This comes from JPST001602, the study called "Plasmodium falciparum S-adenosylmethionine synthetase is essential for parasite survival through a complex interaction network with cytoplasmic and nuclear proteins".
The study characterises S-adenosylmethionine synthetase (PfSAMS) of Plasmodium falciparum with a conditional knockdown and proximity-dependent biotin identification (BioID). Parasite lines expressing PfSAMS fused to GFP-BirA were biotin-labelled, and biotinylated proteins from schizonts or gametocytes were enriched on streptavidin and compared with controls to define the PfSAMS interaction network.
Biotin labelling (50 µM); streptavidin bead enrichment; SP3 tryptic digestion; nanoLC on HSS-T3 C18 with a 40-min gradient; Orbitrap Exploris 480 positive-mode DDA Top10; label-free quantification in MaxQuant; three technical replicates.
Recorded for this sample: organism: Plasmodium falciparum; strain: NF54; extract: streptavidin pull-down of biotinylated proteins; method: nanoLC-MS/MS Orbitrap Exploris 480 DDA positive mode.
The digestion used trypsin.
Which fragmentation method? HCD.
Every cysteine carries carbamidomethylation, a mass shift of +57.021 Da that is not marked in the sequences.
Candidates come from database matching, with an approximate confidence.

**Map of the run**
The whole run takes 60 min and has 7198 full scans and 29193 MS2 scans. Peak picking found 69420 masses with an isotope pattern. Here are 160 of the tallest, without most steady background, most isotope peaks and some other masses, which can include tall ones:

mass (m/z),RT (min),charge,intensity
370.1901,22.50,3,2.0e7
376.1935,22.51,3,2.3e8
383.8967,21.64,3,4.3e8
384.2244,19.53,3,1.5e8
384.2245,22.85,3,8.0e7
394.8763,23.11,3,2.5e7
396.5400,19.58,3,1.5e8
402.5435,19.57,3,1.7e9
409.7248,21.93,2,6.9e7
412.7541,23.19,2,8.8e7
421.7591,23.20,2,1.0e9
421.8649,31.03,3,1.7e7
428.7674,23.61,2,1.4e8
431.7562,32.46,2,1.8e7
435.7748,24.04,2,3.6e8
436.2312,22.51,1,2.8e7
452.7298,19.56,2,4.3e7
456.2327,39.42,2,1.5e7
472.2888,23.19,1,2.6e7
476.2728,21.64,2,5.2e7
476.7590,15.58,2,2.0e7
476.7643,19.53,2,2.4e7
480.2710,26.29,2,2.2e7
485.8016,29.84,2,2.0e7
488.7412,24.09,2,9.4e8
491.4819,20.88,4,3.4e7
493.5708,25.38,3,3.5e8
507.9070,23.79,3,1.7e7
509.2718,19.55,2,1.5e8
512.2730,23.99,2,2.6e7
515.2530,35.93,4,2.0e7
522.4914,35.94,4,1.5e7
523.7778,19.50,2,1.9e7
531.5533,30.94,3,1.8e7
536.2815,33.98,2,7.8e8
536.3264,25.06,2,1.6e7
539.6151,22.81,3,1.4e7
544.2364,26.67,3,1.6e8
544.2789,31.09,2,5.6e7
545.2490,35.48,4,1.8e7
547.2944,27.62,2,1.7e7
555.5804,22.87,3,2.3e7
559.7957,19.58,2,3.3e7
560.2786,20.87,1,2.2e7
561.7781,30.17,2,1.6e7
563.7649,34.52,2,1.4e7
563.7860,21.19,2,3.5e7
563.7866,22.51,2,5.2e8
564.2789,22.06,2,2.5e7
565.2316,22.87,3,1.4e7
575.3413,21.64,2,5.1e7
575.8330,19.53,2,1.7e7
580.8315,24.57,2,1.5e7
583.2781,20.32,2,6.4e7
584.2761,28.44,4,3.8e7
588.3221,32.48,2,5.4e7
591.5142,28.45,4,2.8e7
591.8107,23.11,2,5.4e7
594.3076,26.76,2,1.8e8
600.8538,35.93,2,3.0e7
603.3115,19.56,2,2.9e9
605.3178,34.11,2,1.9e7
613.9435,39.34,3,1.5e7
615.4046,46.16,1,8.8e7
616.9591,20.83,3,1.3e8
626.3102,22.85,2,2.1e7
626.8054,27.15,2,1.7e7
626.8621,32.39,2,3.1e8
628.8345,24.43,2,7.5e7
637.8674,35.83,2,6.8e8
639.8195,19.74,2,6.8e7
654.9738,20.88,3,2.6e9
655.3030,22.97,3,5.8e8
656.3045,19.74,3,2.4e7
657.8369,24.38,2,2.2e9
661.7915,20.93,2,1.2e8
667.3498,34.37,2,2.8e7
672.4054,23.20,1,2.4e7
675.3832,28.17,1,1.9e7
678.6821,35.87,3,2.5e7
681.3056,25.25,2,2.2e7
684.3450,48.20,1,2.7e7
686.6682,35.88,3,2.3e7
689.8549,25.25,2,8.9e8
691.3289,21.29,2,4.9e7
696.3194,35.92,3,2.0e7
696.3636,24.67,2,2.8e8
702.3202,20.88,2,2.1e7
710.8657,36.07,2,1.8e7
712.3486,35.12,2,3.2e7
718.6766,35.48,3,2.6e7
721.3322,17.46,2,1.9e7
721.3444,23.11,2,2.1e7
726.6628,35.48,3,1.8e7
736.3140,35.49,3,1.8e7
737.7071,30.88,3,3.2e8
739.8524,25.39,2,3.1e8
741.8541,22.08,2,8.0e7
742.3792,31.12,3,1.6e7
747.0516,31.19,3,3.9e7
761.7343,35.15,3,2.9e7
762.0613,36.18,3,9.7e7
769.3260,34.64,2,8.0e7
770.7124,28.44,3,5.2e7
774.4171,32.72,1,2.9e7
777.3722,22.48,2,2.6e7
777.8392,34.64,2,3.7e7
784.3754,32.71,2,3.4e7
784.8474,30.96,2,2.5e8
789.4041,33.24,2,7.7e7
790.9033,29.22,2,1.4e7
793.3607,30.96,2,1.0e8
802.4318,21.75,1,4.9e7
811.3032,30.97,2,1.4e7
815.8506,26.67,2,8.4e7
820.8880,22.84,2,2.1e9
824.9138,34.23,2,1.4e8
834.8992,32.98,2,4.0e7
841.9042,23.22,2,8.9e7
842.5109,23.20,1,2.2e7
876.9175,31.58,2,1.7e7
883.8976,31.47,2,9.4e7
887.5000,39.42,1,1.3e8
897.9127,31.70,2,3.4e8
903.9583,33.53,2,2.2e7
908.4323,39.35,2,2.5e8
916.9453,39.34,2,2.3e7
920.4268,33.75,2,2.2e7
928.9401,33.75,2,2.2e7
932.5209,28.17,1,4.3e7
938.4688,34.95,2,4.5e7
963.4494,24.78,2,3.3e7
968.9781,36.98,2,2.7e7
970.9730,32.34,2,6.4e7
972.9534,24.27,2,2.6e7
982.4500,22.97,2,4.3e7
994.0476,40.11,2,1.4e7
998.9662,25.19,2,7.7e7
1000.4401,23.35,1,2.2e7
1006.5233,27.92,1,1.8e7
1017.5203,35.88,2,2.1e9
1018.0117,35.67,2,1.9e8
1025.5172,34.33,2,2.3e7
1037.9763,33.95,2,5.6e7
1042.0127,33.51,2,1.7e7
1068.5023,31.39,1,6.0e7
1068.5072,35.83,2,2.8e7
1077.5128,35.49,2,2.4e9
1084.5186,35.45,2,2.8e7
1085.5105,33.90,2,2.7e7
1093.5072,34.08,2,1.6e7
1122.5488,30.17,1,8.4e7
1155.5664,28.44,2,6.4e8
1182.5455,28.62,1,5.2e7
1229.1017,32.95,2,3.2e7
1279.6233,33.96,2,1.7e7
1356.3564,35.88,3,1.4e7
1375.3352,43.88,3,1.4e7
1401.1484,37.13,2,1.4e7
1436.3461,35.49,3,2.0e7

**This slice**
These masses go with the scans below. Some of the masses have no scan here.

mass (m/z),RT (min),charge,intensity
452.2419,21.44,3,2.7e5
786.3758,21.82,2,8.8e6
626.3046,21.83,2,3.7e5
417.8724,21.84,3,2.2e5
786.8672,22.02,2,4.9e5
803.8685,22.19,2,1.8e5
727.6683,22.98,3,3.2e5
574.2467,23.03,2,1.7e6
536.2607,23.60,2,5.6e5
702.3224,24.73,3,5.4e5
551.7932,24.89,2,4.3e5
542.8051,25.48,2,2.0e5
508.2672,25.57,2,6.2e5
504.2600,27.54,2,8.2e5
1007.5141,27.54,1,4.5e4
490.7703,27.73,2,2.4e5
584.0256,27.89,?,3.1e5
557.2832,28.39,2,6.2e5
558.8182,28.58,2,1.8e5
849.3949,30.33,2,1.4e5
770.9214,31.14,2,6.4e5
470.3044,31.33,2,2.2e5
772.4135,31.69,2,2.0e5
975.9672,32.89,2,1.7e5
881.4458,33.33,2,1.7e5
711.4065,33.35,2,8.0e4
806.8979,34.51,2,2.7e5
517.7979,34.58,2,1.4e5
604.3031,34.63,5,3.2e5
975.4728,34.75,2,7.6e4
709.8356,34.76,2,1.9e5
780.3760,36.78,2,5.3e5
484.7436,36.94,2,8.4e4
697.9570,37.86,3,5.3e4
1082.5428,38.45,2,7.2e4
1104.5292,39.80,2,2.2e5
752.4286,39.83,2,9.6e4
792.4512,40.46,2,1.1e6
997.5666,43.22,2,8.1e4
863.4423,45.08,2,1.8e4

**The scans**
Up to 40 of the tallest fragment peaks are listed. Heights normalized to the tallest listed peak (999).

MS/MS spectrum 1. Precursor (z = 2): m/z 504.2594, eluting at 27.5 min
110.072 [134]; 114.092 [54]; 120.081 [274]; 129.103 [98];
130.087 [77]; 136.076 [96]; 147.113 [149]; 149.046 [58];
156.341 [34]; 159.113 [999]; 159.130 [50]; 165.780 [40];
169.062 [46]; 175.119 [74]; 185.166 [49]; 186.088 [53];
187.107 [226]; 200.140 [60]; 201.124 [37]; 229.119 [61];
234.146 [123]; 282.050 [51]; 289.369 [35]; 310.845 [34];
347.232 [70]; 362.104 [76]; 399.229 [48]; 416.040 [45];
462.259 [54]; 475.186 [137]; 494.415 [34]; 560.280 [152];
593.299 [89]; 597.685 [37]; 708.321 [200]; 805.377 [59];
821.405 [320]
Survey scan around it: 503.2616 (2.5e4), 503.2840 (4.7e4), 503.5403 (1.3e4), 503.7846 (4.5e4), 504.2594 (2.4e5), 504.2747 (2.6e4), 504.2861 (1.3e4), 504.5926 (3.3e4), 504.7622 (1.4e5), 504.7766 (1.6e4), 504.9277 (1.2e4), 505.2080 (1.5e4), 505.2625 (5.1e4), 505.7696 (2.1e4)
Labelled peaks:
147.11: y1
234.15: y2
347.23: y3
462.26: y4
593.30: y5
708.32: y6
821.41: y7
187.11: b2
129.10: y1-H2O
130.09: y1-NH3
159.11: a2
201.12: internal-IS
229.12: internal-LD
362.10: internal-DMD
475.19: internal-LDMD
Leading candidate: SVLDMDISK
Conf.: almost certain, 99%

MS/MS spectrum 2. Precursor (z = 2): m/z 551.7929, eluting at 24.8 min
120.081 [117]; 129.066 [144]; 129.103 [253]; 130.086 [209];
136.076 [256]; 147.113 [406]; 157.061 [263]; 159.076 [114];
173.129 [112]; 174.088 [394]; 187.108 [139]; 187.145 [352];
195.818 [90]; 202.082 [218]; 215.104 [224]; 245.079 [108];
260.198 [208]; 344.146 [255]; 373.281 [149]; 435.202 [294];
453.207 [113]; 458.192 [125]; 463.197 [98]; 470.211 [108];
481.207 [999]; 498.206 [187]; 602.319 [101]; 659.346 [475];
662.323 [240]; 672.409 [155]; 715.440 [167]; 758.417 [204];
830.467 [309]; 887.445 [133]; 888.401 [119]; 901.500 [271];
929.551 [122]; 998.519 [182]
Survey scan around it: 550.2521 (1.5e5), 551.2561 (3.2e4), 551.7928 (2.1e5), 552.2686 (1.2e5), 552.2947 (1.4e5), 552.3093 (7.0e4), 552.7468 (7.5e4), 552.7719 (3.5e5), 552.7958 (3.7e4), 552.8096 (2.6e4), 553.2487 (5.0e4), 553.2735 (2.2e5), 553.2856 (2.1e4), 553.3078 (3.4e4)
Labelled peaks:
147.11: y1
260.20: y2
373.28: y3
715.44: y6
830.47: y7
901.50: y8
202.08: b2
129.10: y1-H2O
130.09: y1-NH3
174.09: a2
458.19: internal-DNID
Leading candidate: NSADNIDIIK
Conf.: almost certain, 99%

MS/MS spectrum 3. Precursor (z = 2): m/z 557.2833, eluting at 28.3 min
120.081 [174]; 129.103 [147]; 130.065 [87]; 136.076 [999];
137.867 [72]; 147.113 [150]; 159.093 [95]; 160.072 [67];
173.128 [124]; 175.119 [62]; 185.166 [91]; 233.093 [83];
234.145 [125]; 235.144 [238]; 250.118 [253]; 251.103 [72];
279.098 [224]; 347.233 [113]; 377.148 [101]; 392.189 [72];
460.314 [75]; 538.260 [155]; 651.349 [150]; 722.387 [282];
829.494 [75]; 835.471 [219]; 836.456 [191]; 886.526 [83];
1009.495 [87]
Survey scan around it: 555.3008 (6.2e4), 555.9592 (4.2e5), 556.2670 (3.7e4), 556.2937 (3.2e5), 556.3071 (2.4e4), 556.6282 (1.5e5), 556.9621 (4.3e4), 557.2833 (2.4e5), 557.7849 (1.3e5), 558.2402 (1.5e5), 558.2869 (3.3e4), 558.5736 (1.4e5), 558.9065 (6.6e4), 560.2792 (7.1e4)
Labelled peaks:
175.12: y1
538.26: y4
651.35: y5
722.39: y6
835.47: y7
279.10: b2
392.19: b3
251.10: a2
136.08: imm(Y)
Leading candidate: YDLAIEAYR
Conf.: almost certain, 99%

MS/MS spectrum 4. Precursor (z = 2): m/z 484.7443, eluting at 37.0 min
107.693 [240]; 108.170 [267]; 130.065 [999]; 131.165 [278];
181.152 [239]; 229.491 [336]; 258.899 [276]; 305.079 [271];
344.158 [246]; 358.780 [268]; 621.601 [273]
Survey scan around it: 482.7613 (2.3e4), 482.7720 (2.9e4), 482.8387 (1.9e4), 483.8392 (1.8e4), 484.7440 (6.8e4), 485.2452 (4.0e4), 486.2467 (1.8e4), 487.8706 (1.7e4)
Labelled peaks:
344.16: b4
Leading candidate: GSQAVSYTR
Conf.: less likely, 30%
Also possible: something unlisted, more likely than not, 70%

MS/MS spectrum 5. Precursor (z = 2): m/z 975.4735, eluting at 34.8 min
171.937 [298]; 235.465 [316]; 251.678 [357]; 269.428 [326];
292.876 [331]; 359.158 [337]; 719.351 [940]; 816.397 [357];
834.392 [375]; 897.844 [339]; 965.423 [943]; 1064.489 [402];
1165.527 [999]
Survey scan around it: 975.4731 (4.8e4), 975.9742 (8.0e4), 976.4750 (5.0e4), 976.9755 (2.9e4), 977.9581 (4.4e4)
Labelled peaks:
719.35: y7
834.39: y8
965.42: y9
1064.49: y10
1165.53: y11
359.16: b4
Leading candidate: ASEAIEALTVMN[Deamidated]GMEVAGR
Conf.: highly likely, 90%

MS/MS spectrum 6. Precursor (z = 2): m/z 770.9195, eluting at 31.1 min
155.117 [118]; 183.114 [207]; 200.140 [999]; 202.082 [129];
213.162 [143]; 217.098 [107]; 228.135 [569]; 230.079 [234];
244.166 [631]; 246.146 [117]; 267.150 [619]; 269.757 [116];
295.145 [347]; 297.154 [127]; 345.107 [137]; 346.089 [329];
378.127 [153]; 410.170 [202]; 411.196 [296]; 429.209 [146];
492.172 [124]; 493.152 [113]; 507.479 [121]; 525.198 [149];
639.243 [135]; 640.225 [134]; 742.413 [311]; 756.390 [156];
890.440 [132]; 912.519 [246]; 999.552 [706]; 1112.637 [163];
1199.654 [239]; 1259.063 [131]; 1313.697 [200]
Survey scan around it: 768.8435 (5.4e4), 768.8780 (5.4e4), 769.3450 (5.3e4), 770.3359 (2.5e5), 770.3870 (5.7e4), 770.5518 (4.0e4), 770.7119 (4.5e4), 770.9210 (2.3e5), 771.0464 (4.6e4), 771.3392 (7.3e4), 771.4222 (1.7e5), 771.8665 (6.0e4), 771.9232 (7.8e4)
Labelled peaks:
244.17: y2
742.41: y7
912.52: y9
999.55: y10
1112.64: y11
1199.65: y12
1313.70: y13
228.14: b2
429.21: b4
411.20: b4-H2O
200.14: a2
202.08: internal-NS
Leading candidate: NINSISGIGNVDIPK
Conf.: almost certain, 99%

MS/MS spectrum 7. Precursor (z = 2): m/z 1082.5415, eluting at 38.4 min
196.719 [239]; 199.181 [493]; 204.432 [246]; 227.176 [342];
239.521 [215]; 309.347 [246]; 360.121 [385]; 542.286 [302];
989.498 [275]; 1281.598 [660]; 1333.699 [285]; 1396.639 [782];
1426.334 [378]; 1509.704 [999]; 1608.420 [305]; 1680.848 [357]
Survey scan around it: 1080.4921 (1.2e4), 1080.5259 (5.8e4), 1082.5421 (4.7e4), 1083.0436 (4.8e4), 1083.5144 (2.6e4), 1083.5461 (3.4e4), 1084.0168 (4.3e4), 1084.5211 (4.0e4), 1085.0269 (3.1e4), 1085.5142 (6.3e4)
Labelled peaks:
989.50: y8
1281.60: y10
1396.64: y11
1509.70: y12
227.18: b2
542.29: b5
199.18: a2
Leading candidate: LIEEGILDYEDLTENELR
Conf.: highly likely, 90%

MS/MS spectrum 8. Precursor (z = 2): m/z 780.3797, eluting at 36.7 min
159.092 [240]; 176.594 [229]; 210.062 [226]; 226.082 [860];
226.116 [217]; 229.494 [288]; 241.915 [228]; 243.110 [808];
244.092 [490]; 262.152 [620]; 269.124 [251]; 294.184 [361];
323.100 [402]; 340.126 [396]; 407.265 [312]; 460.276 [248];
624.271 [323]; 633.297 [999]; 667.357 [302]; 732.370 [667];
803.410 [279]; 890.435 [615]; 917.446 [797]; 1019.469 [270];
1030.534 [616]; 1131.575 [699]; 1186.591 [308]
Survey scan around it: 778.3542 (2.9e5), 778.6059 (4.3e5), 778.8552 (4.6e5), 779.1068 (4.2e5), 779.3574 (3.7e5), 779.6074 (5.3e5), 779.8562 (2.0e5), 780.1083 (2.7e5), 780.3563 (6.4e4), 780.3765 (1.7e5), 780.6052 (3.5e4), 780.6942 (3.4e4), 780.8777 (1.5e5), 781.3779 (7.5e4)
Labelled peaks:
294.18: y2
407.27: y3
667.36: y5
917.45: y7
1030.53: y8
1131.58: y9
244.09: b2
226.08: b2-H2O
340.13: b3-H2O
Leading candidate: ENNATLSYMELFK
Conf.: almost certain, 99%

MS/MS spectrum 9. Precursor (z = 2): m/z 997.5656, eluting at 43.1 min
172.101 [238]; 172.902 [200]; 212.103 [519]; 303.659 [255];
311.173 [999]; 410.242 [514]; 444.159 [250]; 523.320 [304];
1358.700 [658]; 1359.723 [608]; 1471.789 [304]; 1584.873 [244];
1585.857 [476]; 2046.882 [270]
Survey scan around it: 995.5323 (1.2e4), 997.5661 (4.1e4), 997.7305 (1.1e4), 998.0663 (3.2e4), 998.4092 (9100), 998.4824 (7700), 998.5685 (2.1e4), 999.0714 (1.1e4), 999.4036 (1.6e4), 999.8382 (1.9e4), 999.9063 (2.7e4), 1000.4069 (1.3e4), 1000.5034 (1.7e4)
Labelled peaks:
1358.70: y12
1471.79: y13
1584.87: y14
212.10: b2
311.17: b3
410.24: b4
523.32: b5
Leading candidate: PNVVLIGEEVEQLNLSLK
Conf.: highly likely, 90%

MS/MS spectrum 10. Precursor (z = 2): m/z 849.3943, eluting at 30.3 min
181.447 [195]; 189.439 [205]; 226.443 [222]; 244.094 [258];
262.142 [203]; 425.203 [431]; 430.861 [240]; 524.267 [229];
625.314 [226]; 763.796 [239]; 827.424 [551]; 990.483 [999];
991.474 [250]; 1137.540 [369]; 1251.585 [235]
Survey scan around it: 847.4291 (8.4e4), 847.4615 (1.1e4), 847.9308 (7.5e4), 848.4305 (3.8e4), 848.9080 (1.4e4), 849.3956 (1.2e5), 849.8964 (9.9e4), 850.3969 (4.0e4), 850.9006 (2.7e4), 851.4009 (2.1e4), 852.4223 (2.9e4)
Labelled peaks:
262.14: y2
425.20: y3
524.27: y4
625.31: y5
827.42: y7
990.48: y8
1137.54: y9
1251.59: y10
244.09: internal-EN
Leading candidate: VSMENFYTTTVYDK
Conf.: almost certain, 99%

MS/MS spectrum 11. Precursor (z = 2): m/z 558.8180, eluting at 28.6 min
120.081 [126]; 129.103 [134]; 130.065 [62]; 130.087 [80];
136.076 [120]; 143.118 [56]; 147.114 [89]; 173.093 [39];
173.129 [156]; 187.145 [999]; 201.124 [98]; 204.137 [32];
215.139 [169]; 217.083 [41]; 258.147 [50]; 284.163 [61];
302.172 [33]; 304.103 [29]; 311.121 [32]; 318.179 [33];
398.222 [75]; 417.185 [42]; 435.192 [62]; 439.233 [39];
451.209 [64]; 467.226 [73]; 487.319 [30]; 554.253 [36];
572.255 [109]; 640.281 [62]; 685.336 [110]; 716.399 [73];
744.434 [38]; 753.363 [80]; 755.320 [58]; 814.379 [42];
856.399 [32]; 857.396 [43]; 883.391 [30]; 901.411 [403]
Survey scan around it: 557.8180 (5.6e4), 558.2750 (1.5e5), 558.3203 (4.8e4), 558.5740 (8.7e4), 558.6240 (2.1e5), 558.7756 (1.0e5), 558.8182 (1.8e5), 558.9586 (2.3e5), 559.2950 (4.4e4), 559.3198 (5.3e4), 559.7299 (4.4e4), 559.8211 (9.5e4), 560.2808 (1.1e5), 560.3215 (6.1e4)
Labelled peaks:
147.11: y1
204.14: y2
318.18: y3
716.40: y7
201.12: b2
302.17: b3
129.10: y1-H2O
130.09: y1-NH3
284.16: b3-H2O
173.13: a2
Leading candidate: SLTVEGLVNGK
Conf.: almost certain, 99%

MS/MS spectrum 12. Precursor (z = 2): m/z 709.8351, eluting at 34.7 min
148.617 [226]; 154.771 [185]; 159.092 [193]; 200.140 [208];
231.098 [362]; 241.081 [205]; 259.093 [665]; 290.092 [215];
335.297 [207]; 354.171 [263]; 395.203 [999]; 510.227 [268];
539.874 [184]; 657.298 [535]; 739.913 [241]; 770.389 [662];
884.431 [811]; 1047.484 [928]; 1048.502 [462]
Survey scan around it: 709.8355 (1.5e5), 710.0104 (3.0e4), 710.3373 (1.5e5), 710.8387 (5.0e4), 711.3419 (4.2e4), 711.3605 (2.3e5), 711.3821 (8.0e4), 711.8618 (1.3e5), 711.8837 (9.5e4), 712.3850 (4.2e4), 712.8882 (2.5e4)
Labelled peaks:
395.20: y3
510.23: y4
657.30: y5
770.39: y6
884.43: y7
1047.48: y8
259.09: b2
241.08: b2-H2O
354.17: b3-H2O
231.10: a2
Leading candidate: EEIYNLFDGYR
Conf.: almost certain, 99%

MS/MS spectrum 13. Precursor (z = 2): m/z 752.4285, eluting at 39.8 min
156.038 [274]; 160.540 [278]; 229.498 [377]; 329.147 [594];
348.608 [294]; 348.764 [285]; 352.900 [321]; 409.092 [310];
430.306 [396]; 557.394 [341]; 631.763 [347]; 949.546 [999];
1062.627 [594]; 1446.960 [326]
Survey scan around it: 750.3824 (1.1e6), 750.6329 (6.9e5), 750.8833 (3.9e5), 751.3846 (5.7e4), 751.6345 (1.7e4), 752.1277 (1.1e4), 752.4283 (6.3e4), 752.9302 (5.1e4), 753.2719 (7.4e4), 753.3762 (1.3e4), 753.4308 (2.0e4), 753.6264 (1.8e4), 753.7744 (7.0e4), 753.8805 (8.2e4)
Labelled peaks:
430.31: y4
949.55: y8
1062.63: y9
329.15: b3
Leading candidate: VDNLIYNEILGIK
Conf.: highly likely, 90%

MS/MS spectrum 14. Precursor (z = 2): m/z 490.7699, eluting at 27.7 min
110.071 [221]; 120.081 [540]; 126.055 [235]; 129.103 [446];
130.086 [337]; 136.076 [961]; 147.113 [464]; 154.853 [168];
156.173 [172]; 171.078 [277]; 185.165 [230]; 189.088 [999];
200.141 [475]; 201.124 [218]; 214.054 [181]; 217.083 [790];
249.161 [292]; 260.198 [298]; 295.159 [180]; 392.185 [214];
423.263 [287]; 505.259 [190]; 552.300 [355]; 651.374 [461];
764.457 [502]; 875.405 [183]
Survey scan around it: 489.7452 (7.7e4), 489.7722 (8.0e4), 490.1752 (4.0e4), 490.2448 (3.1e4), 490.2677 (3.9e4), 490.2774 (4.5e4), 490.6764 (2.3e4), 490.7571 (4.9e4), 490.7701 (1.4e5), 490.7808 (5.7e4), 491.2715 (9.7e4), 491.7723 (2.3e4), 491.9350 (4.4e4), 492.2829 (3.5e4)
Labelled peaks:
147.11: y1
260.20: y2
423.26: y3
552.30: y4
651.37: y5
764.46: y6
217.08: b2
129.10: y1-H2O
130.09: y1-NH3
189.09: a2
392.19: internal-VEY
136.08: imm(Y)
Leading candidate: SELVEYLK
Conf.: almost certain, 99%

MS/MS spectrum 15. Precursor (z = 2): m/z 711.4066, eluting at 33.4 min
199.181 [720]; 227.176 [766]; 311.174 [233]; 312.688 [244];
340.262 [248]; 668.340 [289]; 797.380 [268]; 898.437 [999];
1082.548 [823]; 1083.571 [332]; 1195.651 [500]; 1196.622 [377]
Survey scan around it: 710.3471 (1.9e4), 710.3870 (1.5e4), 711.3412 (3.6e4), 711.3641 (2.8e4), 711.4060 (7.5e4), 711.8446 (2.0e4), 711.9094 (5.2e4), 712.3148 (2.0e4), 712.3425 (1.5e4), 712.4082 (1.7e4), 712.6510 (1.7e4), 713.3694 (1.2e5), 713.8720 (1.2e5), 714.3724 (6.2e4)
Labelled peaks:
668.34: y6
797.38: y7
898.44: y8
1082.55: y10
1195.65: y11
227.18: b2
340.26: b3
199.18: a2
Leading candidate: LIIALTETGYTAR
Conf.: highly likely, 90%

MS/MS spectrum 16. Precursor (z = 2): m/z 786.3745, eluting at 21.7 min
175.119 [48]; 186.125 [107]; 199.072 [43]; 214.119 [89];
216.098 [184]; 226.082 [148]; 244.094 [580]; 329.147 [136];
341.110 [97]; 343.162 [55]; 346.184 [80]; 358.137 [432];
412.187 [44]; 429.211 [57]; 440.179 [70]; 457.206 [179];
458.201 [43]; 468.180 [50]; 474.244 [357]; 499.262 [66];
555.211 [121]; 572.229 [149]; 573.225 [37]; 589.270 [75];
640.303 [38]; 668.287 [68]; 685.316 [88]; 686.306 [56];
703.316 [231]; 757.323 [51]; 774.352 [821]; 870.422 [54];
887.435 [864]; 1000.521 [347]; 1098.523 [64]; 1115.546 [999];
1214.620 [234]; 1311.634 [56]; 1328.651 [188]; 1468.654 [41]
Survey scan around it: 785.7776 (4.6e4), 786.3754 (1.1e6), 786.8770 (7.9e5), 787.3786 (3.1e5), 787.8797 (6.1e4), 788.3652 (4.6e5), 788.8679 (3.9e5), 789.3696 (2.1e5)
Labelled peaks:
175.12: y1
346.18: y3
474.24: y4
589.27: y5
703.32: y6
774.35: y7
887.44: y8
1000.52: y9
1115.55: y10
1214.62: y11
1328.65: y12
244.09: b2
358.14: b3
457.21: b4
572.23: b5
685.32: b6
757.32: y7-NH3
1311.63: y12-NH3
226.08: b2-H2O
341.11: b3-NH3
440.18: b4-NH3
555.21: b5-NH3
668.29: b6-NH3
216.10: a2
429.21: a4
186.13: internal-NV-CO
214.12: internal-NV
329.15: internal-NVD
343.16: internal-ENV
Leading candidate: NENVDIIANDQGNR
Conf.: almost certain, 99%

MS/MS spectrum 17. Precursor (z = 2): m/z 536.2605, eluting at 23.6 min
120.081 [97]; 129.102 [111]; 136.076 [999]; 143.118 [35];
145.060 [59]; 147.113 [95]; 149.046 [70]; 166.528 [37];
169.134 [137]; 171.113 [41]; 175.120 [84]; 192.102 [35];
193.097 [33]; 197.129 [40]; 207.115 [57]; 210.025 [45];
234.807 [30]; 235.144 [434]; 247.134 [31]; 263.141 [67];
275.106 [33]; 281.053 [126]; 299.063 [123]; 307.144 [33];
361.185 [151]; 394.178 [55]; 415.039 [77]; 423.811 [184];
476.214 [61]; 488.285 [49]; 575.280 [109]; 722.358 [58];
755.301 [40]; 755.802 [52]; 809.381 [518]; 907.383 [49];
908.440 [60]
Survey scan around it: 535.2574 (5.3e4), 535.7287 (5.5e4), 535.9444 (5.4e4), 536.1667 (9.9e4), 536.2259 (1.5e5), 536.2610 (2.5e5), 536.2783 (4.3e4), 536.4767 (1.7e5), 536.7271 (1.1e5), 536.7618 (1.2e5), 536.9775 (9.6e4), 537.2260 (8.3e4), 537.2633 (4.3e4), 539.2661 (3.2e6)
Labelled peaks:
175.12: y1
361.19: y3
476.21: y4
575.28: y5
722.36: y6
809.38: y7
263.14: b2
235.14: a2
120.08: imm(F)
136.08: imm(Y)
Leading candidate: YVSFVDGER
Conf.: almost certain, 99%

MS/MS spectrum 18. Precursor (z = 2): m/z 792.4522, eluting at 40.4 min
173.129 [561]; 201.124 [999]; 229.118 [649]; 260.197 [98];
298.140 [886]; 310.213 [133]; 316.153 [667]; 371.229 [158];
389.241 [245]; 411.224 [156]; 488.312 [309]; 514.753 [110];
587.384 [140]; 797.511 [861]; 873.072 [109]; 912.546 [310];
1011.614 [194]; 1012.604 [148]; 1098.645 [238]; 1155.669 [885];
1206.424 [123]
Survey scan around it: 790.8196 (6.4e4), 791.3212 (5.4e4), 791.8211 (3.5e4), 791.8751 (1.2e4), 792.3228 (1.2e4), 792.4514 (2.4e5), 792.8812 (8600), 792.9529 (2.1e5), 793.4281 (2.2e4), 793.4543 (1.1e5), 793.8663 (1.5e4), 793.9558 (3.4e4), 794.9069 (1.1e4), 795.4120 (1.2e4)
Labelled peaks:
260.20: y2
389.24: y3
488.31: y4
587.38: y5
797.51: y7
912.55: y8
1011.61: y9
1098.65: y10
1155.67: y11
229.12: b2
316.15: b3
371.23: y3-H2O
298.14: b3-H2O
411.22: b4-H2O
201.12: a2
310.21: internal-PIV
Leading candidate: DLSIGSVDPIVVELK
Conf.: almost certain, 99%

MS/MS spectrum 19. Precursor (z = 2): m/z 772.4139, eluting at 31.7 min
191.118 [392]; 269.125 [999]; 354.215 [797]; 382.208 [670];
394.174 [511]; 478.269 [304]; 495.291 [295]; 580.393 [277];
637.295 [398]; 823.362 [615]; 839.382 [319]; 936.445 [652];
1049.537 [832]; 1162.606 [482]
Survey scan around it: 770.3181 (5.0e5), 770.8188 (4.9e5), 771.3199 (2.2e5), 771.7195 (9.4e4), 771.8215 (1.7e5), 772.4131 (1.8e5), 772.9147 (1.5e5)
Labelled peaks:
394.17: y3
637.30: y6
823.36: y8
936.45: y9
1049.54: y10
1162.61: y11
269.13: b3
382.21: b4
495.29: b5
478.27: b5-NH3
354.22: a4
Leading candidate: PGNIILIADGSVSCK
Conf.: almost certain, 99%

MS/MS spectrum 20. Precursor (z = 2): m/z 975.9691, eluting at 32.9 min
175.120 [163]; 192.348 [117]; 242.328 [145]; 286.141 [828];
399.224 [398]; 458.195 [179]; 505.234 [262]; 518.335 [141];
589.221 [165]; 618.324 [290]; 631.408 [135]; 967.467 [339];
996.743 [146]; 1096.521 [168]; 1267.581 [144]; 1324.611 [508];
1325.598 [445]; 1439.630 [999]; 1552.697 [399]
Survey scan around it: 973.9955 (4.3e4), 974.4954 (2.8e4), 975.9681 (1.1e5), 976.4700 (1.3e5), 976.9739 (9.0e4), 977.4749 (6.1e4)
Labelled peaks:
175.12: y1
505.23: y4
618.32: y5
967.47: y7
1096.52: y8
1267.58: y10
1324.61: y11
1439.63: y12
1552.70: y13
286.14: b3
399.22: b4
Leading candidate: GDIIIDGGNEWYINSER
Conf.: almost certain, 99%

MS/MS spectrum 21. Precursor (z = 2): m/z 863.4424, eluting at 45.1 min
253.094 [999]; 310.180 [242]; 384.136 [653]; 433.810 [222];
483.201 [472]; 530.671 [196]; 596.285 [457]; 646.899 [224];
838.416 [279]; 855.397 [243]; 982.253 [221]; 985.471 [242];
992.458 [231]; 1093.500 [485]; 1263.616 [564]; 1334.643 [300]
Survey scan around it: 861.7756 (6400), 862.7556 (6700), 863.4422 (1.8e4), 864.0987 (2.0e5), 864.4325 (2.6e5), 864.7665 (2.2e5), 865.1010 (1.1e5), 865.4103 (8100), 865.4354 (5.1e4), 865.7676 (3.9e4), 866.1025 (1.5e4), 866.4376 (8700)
Labelled peaks: -
Leading candidate: none found

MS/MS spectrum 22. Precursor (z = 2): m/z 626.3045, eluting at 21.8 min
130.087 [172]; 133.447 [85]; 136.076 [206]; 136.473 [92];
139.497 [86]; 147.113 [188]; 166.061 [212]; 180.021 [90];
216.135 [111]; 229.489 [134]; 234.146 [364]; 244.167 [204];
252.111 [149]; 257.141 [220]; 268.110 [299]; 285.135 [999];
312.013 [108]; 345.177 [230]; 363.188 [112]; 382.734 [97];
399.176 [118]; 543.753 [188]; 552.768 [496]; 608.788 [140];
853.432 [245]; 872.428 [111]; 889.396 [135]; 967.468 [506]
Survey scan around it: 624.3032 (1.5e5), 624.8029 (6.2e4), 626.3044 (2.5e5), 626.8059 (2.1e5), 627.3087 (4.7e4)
Labelled peaks:
147.11: y1
234.15: y2
363.19: y3
853.43: y7
967.47: y8
552.77: y9^2
285.14: b2
399.18: b3
130.09: y1-NH3
216.14: y2-H2O
345.18: y3-H2O
257.14: a2
252.11: internal-HN
Leading candidate: FHNFETLESK
Conf.: almost certain, 99%

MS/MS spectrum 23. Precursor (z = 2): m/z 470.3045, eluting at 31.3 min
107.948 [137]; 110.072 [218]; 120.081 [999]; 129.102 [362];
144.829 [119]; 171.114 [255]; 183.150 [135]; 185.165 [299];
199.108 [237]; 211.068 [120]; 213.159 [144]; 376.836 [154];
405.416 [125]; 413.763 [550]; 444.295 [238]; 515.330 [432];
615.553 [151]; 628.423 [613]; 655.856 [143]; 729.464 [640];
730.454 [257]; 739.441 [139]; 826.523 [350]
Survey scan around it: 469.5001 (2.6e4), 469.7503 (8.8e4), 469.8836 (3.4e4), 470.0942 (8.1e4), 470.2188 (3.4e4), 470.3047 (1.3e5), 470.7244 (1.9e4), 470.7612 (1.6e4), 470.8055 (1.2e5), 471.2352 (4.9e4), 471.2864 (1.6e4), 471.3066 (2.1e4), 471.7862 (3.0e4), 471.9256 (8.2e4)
Labelled peaks:
444.30: y4
515.33: y5
628.42: y6
729.46: y7
826.52: y8
413.76: y8^2
183.15: a2
171.11: internal-IG
199.11: internal-PT
Leading candidate: IPTLAIGVR
Conf.: almost certain, 99%

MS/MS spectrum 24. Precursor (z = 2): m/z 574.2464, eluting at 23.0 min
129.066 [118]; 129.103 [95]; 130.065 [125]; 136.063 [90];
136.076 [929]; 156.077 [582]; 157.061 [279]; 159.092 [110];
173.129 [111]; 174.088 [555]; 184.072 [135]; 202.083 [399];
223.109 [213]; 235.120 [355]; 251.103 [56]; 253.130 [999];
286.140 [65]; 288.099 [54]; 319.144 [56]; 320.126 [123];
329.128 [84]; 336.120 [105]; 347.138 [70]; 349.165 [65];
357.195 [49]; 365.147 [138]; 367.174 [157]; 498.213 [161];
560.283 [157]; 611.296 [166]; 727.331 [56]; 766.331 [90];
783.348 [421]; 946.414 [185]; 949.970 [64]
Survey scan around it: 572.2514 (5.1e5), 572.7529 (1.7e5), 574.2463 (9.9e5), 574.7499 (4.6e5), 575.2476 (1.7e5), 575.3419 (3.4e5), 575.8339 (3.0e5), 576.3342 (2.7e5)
Labelled peaks:
156.08: y1
253.13: y2
367.17: y3
498.21: y4
611.30: y5
783.35: y7
946.41: y8
202.08: b2
365.15: b3
235.12: y2-H2O
349.17: y3-H2O
184.07: b2-H2O
347.14: b3-H2O
174.09: a2
223.11: internal-SY-CO
251.10: internal-SY
286.14: internal-GDL
336.12: internal-YGD
136.08: imm(Y)
Leading candidate: NSYGDLMNPH
Conf.: almost certain, 99%

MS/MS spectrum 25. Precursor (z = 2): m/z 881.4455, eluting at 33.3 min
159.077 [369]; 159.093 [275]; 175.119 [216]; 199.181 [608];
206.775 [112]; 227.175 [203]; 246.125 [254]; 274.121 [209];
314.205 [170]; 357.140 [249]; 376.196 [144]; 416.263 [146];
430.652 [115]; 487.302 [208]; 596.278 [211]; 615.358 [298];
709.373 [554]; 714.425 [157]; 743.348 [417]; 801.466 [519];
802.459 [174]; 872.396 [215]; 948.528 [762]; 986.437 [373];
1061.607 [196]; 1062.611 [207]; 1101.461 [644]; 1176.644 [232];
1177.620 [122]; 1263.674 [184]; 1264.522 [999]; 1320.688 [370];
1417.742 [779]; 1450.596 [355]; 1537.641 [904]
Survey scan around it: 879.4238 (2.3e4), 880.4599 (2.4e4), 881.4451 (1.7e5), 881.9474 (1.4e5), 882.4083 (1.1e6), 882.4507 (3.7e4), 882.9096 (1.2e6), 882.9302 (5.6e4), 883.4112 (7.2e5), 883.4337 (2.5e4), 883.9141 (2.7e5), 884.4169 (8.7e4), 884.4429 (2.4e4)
Labelled peaks:
175.12: y1
416.26: y3
487.30: y4
615.36: y5
714.43: y6
801.47: y7
948.53: y8
1061.61: y9
1176.64: y10
1263.67: y11
1320.69: y12
1417.74: y13
709.37: y13^2
159.08: b2
357.14: internal-DPGS
1062.61: y9 M+1
Leading candidate: SAADPGSDLFSVQALQR
Conf.: almost certain, 99%

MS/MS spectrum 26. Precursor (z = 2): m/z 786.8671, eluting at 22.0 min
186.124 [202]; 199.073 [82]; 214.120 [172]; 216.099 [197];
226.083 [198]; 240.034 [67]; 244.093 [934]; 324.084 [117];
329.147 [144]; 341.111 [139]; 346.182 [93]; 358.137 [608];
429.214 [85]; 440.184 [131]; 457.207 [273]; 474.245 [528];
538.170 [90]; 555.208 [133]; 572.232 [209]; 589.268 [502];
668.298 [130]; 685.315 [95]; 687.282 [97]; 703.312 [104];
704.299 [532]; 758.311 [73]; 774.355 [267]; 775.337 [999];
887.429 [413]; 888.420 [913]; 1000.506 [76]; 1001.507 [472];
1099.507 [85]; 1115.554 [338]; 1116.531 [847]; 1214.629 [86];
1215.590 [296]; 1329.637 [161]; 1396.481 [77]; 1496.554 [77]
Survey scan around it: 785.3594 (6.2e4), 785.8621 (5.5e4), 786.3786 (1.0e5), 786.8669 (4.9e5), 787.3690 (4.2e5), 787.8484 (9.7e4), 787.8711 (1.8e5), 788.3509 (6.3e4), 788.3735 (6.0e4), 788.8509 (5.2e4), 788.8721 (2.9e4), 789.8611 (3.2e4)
Relative to scan 16, the neutral mass is about 0.99 Da heavier. Recurring here: that scan's b2, b3, b4, b5, b6, y3, y4 and y5. Shifted by that mass: scan 16's y6 to 704.30, y7 to 775.34, y8 to 888.42, y9 to 1001.51, y10 to 1116.53.
Labelled peaks:
346.18: y3
474.25: y4
589.27: y5
704.30: y6
775.34: y7
888.42: y8
1001.51: y9
1116.53: y10
1215.59: y11
1329.64: y12
244.09: b2
358.14: b3
457.21: b4
572.23: b5
685.32: b6
1099.51: b10
687.28: y6-NH3
758.31: y7-NH3
226.08: b2-H2O
341.11: b3-NH3
440.18: b4-NH3
555.21: b5-NH3
668.30: b6-NH3
216.10: a2
429.21: a4
186.12: internal-NV-CO
214.12: internal-NV
329.15: internal-NVD
Leading candidate: NENVDIIAN[Deamidated]DQGNR
Conf.: almost certain, 98%

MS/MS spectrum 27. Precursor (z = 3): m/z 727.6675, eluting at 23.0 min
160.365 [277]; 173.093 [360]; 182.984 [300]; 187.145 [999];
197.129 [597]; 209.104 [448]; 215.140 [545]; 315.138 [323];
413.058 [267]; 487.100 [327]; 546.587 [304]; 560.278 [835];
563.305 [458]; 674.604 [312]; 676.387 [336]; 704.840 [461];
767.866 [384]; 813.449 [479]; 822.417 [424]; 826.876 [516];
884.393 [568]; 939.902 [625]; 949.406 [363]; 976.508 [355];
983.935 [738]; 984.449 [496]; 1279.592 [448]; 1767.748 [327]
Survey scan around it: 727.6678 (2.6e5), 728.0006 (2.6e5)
Labelled peaks:
563.31: y5
676.39: y6
813.45: y7
976.51: y8
1279.59: y11
704.84: y12^2
826.88: y14^2
1767.75: y15
884.39: y15^2
983.94: y17^2
215.14: b2
939.90: y16-NH3^2
197.13: b2-H2O
187.15: a2
173.09: internal-TA
Leading candidate: ITAQDDEESSEYHLSESIK
Conf.: almost certain, 99%

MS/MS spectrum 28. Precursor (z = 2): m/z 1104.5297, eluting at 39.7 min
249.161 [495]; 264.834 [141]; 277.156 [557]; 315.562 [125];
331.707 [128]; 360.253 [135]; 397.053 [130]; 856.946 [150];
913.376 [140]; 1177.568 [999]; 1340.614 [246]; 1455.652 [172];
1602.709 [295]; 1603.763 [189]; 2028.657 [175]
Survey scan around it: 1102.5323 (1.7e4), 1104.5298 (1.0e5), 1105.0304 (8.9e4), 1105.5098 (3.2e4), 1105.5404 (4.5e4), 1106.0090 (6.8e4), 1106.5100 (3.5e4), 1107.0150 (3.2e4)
Labelled peaks:
1177.57: y10
1340.61: y11
1455.65: y12
1602.71: y13
277.16: b2
249.16: a2
Leading candidate: YLISEFDYPNFEIDDTVK
Conf.: highly likely, 90%

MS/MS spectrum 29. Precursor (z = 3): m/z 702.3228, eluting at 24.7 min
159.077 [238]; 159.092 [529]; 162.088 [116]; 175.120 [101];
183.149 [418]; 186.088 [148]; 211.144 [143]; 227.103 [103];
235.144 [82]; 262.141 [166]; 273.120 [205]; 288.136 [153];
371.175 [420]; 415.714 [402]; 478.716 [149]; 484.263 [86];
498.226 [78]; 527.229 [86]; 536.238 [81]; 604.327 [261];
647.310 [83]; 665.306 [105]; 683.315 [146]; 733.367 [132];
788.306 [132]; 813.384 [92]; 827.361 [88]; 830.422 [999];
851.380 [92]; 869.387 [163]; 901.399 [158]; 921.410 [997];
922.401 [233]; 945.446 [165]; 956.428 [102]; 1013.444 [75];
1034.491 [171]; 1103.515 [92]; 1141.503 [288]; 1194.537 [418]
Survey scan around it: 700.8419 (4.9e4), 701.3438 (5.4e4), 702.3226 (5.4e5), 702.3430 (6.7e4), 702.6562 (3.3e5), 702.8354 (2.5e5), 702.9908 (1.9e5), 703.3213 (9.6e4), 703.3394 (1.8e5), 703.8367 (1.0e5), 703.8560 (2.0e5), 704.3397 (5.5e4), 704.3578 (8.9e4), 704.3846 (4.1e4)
Labelled peaks:
175.12: y1
604.33: y5
733.37: y6
830.42: y7
415.71: y7^2
945.45: y8
1103.52: y10
186.09: b2
788.31: b7
901.40: b8
536.24: b10-H2O^2
273.12: a3
Leading candidate: NADN[Deamidated]KEDLTSADPEGQIMR
Conf.: highly likely, 85%
Also possible: N[Deamidated]ADNKEDLTSADPEGQIMR, less likely, 5%
These differ only in where the modification sits.

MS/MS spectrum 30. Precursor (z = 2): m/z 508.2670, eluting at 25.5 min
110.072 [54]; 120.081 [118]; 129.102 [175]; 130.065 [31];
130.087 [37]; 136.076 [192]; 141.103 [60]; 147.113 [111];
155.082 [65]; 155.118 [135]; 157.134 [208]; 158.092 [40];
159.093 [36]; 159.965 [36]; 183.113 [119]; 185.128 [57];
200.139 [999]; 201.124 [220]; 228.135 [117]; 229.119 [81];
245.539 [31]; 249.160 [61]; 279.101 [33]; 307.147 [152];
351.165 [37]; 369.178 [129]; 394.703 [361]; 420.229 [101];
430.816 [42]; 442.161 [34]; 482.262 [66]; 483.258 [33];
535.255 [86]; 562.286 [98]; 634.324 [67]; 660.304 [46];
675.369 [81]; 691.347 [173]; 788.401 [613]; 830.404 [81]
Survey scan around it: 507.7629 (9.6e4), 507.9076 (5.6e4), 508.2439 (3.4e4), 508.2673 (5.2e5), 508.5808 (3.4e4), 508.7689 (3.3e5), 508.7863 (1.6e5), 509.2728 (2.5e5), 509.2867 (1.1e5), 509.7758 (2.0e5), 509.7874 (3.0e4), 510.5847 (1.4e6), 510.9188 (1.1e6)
Labelled peaks:
147.11: y1
307.15: y2
420.23: y3
535.26: y4
634.32: y5
691.35: y6
788.40: y7
394.70: y7^2
228.14: b2
129.10: y1-H2O
130.09: y1-NH3
200.14: a2
155.08: internal-PG
201.12: internal-DL-CO
229.12: internal-DL
369.18: internal-PGVD
482.26: internal-PGVDL
Leading candidate: NIPGVDLCK
Conf.: almost certain, 99%

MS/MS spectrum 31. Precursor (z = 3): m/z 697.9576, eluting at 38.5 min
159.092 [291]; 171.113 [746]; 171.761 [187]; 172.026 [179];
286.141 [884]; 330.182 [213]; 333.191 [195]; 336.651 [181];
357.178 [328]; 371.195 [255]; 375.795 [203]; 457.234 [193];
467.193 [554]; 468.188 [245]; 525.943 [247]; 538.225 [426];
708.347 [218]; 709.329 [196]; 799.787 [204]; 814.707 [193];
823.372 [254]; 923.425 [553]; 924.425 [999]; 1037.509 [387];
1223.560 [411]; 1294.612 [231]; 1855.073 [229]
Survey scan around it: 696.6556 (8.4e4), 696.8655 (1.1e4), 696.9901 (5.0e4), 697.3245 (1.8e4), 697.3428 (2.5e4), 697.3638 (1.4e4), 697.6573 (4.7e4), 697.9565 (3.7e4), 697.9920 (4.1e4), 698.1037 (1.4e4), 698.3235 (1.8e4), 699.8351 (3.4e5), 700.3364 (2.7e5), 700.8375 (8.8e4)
Labelled peaks: -
Leading candidate: none found

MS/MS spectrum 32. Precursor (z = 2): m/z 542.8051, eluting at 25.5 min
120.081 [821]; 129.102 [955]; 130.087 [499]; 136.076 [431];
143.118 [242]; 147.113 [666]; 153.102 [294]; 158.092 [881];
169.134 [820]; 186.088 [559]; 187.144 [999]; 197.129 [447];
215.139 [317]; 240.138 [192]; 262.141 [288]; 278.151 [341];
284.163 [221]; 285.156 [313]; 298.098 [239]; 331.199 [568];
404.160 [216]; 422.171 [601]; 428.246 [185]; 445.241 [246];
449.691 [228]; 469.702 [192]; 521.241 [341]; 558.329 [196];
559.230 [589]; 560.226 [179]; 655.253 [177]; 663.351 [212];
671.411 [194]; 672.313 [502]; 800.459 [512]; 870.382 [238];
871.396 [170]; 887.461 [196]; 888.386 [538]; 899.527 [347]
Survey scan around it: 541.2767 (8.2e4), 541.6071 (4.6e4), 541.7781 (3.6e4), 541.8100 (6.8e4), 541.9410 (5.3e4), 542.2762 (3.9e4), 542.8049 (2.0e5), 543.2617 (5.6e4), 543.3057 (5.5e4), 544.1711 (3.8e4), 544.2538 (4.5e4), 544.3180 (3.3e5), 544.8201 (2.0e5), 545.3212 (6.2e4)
Labelled peaks:
147.11: y1
331.20: y3
445.24: y4
558.33: y5
671.41: y6
800.46: y7
899.53: y8
186.09: b2
285.16: b3
129.10: y1-H2O
130.09: y1-NH3
158.09: a2
Leading candidate: NAVELLNPSK
Conf.: almost certain, 99%

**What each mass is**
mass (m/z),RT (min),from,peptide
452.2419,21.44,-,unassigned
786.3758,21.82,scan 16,NENVDIIANDQGNR
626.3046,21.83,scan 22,FHNFETLESK
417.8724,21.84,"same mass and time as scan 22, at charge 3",FHNFETLESK
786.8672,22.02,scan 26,NENVDIIAN[Deamidated]DQGNR
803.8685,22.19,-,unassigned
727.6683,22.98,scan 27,ITAQDDEESSEYHLSESIK
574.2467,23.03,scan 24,NSYGDLMNPH
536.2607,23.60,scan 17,YVSFVDGER
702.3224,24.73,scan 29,NADN[Deamidated]KEDLTSADPEGQIMR (site uncertain)
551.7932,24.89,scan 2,NSADNIDIIK
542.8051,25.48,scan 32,NAVELLNPSK
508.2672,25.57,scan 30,NIPGVDLCK
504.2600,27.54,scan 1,SVLDMDISK
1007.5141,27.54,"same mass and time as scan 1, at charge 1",SVLDMDISK
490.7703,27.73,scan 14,SELVEYLK
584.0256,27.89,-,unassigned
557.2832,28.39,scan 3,YDLAIEAYR
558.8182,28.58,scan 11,SLTVEGLVNGK
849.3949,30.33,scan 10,VSMENFYTTTVYDK
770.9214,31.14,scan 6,NINSISGIGNVDIPK
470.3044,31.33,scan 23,IPTLAIGVR
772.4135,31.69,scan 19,PGNIILIADGSVSCK
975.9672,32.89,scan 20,GDIIIDGGNEWYINSER
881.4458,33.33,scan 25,SAADPGSDLFSVQALQR
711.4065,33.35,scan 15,LIIALTETGYTAR
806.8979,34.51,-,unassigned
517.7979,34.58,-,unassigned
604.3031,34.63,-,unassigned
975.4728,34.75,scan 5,ASEAIEALTVMN[Deamidated]GMEVAGR
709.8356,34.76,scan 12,EEIYNLFDGYR
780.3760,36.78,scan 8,ENNATLSYMELFK
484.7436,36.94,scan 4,GSQAVSYTR (only a guess)
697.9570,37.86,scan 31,unassigned
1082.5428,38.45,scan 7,LIEEGILDYEDLTENELR
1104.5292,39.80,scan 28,YLISEFDYPNFEIDDTVK
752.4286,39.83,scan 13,VDNLIYNEILGIK
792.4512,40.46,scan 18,DLSIGSVDPIVVELK
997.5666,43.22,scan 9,PNVVLIGEEVEQLNLSLK
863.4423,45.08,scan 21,unassigned